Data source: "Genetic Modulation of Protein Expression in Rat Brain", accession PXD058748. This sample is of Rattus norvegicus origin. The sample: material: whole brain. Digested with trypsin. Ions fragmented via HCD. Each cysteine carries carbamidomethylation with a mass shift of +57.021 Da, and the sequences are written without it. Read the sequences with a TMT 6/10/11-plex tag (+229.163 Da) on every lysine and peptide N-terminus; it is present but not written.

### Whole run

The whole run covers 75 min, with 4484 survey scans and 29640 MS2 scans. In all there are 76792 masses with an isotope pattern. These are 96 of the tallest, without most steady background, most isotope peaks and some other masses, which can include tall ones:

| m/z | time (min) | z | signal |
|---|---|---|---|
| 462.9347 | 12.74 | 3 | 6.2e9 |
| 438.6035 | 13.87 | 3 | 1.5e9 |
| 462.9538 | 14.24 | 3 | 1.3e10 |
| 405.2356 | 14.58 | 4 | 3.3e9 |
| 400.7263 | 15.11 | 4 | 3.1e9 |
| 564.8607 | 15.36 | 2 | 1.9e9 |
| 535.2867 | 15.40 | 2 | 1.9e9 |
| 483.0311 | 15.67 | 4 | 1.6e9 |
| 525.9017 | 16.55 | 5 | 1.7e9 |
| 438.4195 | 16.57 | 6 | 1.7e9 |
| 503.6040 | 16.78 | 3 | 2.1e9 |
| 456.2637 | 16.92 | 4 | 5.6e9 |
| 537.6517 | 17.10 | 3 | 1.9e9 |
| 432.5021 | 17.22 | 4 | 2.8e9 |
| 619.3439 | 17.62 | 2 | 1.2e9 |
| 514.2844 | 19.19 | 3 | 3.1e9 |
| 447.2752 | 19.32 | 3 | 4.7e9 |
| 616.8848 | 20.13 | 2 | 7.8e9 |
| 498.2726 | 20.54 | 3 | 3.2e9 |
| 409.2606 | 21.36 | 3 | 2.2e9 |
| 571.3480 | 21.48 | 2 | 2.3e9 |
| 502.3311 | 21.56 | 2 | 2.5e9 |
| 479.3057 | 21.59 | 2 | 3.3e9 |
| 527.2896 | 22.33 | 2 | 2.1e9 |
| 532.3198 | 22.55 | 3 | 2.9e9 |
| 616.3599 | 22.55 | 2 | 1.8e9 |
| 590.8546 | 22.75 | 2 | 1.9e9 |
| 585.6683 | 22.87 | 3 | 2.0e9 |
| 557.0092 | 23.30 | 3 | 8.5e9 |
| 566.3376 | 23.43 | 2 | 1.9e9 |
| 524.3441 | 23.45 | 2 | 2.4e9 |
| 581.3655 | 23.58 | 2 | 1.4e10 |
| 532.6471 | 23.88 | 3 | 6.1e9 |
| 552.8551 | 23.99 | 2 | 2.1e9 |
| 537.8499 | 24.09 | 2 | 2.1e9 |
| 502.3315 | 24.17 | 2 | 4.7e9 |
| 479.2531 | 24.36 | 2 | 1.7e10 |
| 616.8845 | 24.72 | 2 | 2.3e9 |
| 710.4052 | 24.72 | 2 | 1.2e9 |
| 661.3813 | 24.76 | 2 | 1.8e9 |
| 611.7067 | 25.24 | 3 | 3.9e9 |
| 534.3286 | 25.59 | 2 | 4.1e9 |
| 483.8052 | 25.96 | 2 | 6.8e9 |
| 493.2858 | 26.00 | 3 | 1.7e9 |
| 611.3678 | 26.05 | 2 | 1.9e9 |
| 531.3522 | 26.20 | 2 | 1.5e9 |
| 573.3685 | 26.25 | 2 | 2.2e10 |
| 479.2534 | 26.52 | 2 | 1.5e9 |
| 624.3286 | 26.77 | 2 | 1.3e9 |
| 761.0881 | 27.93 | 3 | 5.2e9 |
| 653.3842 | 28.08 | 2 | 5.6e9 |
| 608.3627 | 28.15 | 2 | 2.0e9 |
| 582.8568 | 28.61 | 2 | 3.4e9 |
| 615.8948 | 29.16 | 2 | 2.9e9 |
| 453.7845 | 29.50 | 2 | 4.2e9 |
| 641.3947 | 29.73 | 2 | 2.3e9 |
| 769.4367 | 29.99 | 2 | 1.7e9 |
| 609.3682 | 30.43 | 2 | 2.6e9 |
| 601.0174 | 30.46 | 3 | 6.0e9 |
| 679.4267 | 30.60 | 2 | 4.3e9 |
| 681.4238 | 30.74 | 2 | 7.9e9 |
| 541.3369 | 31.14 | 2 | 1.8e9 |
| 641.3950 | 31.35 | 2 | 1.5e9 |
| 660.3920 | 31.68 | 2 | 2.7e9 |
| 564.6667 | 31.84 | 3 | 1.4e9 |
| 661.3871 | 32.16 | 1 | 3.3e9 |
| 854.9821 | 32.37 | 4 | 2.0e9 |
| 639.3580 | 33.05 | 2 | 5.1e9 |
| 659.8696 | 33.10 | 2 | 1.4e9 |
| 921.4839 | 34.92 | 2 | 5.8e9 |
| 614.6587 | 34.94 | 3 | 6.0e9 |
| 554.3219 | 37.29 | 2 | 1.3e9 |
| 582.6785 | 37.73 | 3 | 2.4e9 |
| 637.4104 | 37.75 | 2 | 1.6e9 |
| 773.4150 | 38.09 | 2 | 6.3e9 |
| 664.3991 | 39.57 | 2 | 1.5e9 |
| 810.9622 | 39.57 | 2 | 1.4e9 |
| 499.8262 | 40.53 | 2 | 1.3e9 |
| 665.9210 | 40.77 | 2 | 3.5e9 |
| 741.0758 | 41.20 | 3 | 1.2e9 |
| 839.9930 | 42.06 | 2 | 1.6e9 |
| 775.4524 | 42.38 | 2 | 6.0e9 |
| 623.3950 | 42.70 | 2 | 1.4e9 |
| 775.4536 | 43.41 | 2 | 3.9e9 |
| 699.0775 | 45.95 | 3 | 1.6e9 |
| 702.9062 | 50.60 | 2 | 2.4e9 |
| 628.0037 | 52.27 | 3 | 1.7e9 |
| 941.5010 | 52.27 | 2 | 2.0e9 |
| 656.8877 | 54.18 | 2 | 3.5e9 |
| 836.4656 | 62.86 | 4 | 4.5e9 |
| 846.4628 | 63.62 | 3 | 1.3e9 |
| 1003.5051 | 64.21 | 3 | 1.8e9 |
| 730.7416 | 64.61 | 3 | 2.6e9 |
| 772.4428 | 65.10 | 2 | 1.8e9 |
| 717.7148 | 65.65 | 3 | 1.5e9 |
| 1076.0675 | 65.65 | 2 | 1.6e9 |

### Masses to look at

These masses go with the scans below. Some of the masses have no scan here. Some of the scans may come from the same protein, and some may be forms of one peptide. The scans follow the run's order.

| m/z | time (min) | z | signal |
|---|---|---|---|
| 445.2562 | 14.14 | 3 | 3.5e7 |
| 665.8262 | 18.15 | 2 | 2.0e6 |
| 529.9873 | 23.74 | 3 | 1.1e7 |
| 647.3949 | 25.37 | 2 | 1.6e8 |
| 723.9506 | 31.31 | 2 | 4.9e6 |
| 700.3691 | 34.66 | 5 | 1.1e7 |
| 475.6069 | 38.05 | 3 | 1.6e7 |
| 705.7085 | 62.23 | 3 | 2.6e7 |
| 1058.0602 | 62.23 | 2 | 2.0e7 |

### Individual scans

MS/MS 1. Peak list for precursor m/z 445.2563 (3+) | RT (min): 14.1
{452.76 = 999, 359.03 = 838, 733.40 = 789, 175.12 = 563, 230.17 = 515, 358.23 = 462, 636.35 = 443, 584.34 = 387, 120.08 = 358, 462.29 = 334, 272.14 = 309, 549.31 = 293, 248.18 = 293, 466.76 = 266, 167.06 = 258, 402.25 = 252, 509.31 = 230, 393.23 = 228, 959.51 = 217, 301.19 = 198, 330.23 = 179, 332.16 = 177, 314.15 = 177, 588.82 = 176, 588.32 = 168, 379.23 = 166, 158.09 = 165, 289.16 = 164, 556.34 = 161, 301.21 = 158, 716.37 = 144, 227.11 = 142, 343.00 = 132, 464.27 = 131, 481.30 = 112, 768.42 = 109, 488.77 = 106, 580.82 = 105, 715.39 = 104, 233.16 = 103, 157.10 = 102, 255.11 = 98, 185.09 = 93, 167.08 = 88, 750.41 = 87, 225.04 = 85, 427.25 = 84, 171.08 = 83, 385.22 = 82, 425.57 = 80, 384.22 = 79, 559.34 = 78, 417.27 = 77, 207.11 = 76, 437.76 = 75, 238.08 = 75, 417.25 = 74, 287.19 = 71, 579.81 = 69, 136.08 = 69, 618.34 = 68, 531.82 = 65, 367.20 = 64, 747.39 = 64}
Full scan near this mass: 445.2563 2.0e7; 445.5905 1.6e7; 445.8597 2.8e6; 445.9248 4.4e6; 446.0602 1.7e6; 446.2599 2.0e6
Assigned peaks: 120.08 F immonium, 157.10 int. PS-CO, 158.09 y1-NH3, 167.08 int. PS-H2O, 175.12 y1, 185.09 int. PS, 230.17 whole tag, 272.14 y2-NH3, 289.16 y2, 301.19 b3(2+), 314.15 int. PSF-H2O, 330.23 a1, 332.16 int. PSF, 358.23 b1, 367.20 y6(2+), 384.22 b5-H2O(2+), 385.22 y3-NH3, 393.23 b5(2+), 402.25 y3, 417.27 a2, 427.25 b2-H2O, 466.76 b6(2+), 488.77 y8(2+), 549.31 y4, 584.34 b3-NH3, 618.34 y5-H2O, 636.35 y5, 715.39 y6-H2O, 716.37 y6-NH3, 733.40 y6, 768.42 b5-NH3, 959.51 y8-NH3
Likeliest peptide: QSRPSFINR (high)

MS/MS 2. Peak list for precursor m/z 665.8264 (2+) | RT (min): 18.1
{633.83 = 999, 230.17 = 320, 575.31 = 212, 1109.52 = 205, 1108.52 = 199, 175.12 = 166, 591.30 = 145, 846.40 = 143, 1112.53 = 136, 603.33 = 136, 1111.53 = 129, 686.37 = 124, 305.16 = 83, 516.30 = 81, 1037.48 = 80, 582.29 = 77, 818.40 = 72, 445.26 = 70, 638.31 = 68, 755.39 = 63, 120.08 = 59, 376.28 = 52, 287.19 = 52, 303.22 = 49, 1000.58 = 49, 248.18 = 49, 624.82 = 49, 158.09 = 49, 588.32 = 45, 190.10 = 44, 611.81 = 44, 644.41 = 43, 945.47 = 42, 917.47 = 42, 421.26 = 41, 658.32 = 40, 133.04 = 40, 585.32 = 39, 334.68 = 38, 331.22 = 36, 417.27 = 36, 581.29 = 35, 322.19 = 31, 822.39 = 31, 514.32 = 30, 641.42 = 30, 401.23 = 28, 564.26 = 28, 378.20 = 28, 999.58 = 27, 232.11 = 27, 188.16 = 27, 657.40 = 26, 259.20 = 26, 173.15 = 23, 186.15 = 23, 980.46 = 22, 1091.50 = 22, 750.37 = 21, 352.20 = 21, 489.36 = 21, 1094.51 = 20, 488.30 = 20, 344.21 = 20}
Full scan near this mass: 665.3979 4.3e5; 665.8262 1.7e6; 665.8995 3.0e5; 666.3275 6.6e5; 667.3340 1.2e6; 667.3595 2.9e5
Assigned peaks: 120.08 F immonium, 133.04 C(cam) immonium, 158.09 y1-NH3, 175.12 y1, 230.17 whole tag, 259.20 a1, 287.19 b1, 305.16 y2-NH3, 322.19 y2, 344.21 b2, 417.27 a3, 421.26 y3, 445.26 b3, 488.30 a4, 516.30 b4, 564.26 y4-NH3, 581.29 y4, 585.32 b5-H2O, 603.33 b5, 633.83 parent-CH4SO(2+), 686.37 b6-CH4SO, 750.37 b6, 822.39 y7-CH4SO, 846.40 b7-CH4SO, 945.47 b8-CH4SO, 980.46 y9-CH4SO
Likeliest peptide: GGTASM[+15.9949]CVFR (high)

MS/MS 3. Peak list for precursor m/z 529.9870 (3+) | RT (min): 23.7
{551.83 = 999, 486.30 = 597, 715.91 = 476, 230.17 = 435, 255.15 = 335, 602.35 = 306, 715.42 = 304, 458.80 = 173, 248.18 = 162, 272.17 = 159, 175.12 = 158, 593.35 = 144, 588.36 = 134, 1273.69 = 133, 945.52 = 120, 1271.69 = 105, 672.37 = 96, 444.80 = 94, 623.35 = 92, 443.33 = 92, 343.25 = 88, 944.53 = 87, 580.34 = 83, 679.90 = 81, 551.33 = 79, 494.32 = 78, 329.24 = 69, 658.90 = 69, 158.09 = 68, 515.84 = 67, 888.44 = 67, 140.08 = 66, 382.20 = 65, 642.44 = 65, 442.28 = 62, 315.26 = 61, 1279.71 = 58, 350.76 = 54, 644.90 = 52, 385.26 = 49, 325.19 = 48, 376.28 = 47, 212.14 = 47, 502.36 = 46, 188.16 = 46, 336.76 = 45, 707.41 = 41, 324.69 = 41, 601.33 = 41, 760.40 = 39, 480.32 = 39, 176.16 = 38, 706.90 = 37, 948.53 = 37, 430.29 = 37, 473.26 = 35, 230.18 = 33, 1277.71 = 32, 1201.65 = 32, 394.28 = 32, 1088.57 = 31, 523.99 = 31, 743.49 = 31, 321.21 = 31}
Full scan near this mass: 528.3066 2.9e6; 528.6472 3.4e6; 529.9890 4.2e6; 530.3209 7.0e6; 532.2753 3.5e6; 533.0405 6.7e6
Assigned peaks: 158.09 y1-NH3, 175.12 y1, 230.17 whole tag, 255.15 y2-NH3, 272.17 y2, 315.26 a1, 343.25 b1, 350.76 b2(2+), 385.26 y3, 394.28 b3(2+), 458.80 b4(2+), 486.30 y4, 494.32 b5(2+), 523.99 parent-H2O(3+), 551.83 b6(2+), 593.35 b7-H2O(2+), 601.33 y5, 602.35 b7(2+), 623.35 y9(2+), 658.90 b8(2+), 672.37 y6, 888.44 y8
Likeliest peptide: LKSEADTLPR (high)

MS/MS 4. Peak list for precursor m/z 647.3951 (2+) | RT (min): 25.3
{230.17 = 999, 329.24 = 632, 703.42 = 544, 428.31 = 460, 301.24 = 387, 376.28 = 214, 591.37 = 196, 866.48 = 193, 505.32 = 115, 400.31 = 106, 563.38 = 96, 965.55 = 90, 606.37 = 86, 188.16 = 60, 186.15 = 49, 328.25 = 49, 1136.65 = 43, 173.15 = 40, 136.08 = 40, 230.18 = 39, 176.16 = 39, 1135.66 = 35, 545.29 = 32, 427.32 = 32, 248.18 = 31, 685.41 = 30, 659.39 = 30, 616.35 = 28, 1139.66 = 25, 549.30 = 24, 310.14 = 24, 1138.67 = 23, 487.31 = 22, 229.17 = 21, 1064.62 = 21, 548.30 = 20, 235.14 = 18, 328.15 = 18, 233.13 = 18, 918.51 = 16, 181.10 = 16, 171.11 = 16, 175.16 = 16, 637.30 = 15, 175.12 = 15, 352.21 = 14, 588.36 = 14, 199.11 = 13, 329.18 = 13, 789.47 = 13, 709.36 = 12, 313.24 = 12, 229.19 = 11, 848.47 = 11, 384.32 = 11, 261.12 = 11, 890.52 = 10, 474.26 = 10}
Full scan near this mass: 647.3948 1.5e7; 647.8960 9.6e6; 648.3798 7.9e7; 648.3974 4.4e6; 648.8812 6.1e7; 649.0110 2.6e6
Assigned peaks: 136.08 Y immonium, 171.11 int. PT-CO, 181.10 int. PT-H2O, 199.11 int. PT, 230.17 whole tag, 233.13 int. YP-CO, 261.12 int. YP, 301.24 a1, 310.14 int. PTE-H2O, 328.15 int. PTE, 329.24 b1, 352.21 y4(2+), 376.28 y1, 400.31 a2, 428.31 b2, 487.31 y2-H2O, 505.32 y2, 563.38 a3, 588.36 y3-H2O, 591.37 b3, 606.37 y3, 685.41 y4-H2O, 703.42 y4, 789.47 b5, 848.47 y5-H2O, 866.48 y5, 890.52 a6, 918.51 b6, 965.55 y6
Likeliest peptide: VVYPTEK (high)

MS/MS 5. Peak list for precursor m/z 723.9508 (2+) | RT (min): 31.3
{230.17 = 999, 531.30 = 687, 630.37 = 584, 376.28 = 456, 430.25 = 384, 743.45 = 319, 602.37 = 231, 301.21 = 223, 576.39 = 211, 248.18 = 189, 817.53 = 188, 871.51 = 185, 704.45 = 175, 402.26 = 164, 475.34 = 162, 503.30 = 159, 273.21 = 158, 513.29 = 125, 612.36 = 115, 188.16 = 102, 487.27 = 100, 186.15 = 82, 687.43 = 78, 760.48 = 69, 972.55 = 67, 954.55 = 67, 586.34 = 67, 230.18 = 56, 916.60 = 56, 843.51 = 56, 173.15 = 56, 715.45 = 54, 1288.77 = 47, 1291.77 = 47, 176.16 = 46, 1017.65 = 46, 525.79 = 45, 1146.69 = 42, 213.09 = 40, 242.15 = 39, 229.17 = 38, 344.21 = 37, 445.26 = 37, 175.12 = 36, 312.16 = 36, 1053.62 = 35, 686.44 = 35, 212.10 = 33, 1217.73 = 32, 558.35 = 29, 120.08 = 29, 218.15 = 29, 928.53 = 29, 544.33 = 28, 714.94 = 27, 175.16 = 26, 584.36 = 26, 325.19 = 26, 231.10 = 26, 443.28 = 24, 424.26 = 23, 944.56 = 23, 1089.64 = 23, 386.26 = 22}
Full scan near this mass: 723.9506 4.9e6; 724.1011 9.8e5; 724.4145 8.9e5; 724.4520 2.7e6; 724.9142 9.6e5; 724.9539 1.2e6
Assigned peaks: 213.09 int. ET-H2O, 230.17 whole tag, 231.10 int. ET, 242.15 int. IQ, 273.21 a1, 301.21 b1, 344.21 y4-NH3(2+), 376.28 y1, 402.26 a2, 430.25 b2, 475.34 y2, 503.30 a3, 513.29 b3-H2O, 531.30 b3, 576.39 y3, 602.37 a4, 612.36 b4-H2O, 630.37 b4, 686.44 y4-H2O, 687.43 y4-NH3, 704.45 y4, 714.94 parent-H2O(2+), 715.45 a5, 743.45 b5, 817.53 y5, 843.51 a6, 871.51 b6, 916.60 y6, 944.56 a7, 954.55 b7-H2O, 972.55 b7, 1017.65 y7, 1053.62 b8-H2O, 1146.69 y8
Likeliest peptide: AETVIQTVK (high)

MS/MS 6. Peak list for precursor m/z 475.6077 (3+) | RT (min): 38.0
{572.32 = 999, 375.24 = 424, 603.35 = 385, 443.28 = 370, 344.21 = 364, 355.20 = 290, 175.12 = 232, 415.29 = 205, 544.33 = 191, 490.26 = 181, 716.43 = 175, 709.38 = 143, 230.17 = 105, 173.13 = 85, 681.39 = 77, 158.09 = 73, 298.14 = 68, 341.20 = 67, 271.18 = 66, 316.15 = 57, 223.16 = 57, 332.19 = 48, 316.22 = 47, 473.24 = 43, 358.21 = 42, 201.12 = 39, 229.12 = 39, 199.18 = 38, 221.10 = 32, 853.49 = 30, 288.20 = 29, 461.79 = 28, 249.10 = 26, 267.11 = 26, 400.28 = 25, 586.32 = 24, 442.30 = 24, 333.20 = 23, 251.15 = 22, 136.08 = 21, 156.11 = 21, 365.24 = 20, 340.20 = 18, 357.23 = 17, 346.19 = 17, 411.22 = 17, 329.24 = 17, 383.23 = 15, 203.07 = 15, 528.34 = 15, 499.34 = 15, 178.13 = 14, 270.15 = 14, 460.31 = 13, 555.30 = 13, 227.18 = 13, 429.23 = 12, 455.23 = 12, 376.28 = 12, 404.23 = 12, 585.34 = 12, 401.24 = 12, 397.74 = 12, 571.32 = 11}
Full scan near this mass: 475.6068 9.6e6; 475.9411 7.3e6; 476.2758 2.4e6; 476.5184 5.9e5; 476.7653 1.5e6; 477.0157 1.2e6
Assigned peaks: 158.09 y1-NH3, 173.13 int. SL-CO, 175.12 y1, 199.18 int. II-CO, 201.12 int. SL, 203.07 int. DS, 223.16 int. HI-CO, 227.18 int. II, 229.12 int. VE, 230.17 whole tag, 249.10 int. EH-H2O, 251.15 int. HI, 267.11 int. EH, 271.18 y2-NH3, 288.20 y2, 298.14 int. IDS-H2O, 316.15 int. IDS, 316.22 a1, 344.21 b1, 346.19 b4-H2O(2+), 355.20 b4(2+), 357.23 y3-H2O, 358.21 y3-NH3, 375.24 y3, 415.29 a2, 429.23 int. IIDS, 443.28 b2, 473.24 y4-NH3, 490.26 y4, 544.33 a3, 555.30 b3-NH3, 572.32 b3, 585.34 y5-H2O, 586.32 y5-NH3, 603.35 y5, 681.39 a4, 709.38 b4, 716.43 y6, 853.49 y7
Likeliest peptide: NVEHIIDSLR (high)

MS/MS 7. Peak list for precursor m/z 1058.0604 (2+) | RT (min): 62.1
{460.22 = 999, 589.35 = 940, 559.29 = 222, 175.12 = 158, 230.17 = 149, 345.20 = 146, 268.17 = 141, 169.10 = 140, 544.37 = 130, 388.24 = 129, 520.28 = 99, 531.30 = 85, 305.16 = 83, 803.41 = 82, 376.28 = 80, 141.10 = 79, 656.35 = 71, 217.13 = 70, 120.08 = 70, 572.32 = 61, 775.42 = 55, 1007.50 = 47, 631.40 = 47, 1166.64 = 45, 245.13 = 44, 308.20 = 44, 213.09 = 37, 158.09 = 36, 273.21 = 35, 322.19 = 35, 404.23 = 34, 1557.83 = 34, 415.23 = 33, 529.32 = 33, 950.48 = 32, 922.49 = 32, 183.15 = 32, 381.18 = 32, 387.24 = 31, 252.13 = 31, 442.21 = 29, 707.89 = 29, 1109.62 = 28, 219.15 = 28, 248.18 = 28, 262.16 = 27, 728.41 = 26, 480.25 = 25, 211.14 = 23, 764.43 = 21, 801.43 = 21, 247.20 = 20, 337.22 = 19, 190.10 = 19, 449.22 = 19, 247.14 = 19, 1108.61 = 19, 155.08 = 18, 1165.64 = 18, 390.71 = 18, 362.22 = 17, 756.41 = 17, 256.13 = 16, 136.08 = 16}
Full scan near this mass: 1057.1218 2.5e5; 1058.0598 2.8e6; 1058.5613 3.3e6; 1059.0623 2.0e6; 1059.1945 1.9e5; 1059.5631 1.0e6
Assigned peaks: 120.08 F immonium, 141.10 int. PA-CO, 155.08 int. GP, 158.09 y1-NH3, 169.10 int. PA, 175.12 y1, 183.15 int. PL-CO, 211.14 int. PL, 213.09 int. PD, 217.13 int. PF-CO, 219.15 int. VF-CO, 230.17 whole tag, 245.13 int. PF, 247.14 int. VF, 252.13 int. GPP, 268.17 int. PAV, 305.16 y2-NH3, 308.20 int. PPL, 322.19 y2, 345.20 b1, 381.18 int. PDPA, 404.23 y3-NH3, 415.23 int. PAVF, 442.21 b2-H2O, 449.22 int. PFFG, 460.22 b2, 480.25 int. PDPAV, 520.28 int. PPLPD, 531.30 a3, 559.29 b3, 572.32 y5-NH3, 589.35 y5, 656.35 b4, 775.42 a5, 801.43 y7, 803.41 b5, 922.49 a6, 950.48 b6, 1007.50 b7, 1108.61 y10, 1165.64 y11
Likeliest peptide: DDVPFFGPPLPDPAVFR (high)

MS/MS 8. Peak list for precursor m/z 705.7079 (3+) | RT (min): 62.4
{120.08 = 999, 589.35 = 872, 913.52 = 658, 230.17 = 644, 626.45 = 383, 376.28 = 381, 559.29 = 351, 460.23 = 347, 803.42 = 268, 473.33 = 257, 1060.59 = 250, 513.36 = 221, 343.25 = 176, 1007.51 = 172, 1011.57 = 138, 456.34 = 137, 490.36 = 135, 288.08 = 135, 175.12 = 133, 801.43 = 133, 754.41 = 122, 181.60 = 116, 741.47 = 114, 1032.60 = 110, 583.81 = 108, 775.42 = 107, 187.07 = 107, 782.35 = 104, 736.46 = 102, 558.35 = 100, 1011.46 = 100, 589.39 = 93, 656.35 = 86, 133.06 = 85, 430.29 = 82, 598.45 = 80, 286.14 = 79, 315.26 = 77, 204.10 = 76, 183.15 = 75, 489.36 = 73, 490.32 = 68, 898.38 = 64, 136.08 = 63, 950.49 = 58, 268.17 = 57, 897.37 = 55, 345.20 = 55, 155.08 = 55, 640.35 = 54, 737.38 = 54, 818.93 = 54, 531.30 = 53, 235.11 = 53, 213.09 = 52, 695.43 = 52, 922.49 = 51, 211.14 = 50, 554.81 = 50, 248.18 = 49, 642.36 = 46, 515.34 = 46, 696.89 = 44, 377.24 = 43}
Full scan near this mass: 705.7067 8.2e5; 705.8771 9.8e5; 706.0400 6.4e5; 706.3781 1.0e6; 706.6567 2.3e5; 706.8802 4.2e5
The same neutral mass as scan 7, at another charge and at about the same time. Recurring here: that scan's b3, b4, b5, b6, b7, y1, y5 and y7.
Assigned peaks: 120.08 F immonium, 175.12 y1, 230.17 whole tag, 268.17 int. PAV, 345.20 b1, 460.23 b2, 531.30 a3, 554.81 y10(2+), 559.29 b3, 589.35 y5, 656.35 b4, 775.42 a5, 801.43 y7, 803.42 b5, 922.49 a6, 950.49 b6, 1007.51 b7, 1011.57 y9
Likeliest peptide: DDVPFFGPPLPDPAVFR (high)

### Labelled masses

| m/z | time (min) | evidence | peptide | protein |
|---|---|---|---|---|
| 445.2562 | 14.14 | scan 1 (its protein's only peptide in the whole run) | QSRPSFINR | Tprg1l (rests on one peptide) |
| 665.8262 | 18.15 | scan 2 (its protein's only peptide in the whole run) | GGTASM[+15.9949]CVFR | Mtif3 (rests on one peptide) |
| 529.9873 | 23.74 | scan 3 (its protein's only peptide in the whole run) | LKSEADTLPR | Hepacam (rests on one peptide) |
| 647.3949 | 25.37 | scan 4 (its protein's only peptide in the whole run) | VVYPTEK | Nebl (rests on one peptide) |
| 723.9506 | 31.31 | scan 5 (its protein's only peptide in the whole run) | AETVIQTVK | Dop1a (rests on one peptide) |
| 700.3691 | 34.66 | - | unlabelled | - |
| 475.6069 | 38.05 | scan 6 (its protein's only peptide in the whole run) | NVEHIIDSLR | Nadk2 (rests on one peptide) |
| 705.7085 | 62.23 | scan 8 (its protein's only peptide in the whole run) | DDVPFFGPPLPDPAVFR | Rap1gap (rests on one peptide) |
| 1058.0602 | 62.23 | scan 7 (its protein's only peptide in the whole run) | DDVPFFGPPLPDPAVFR | Rap1gap (rests on one peptide) |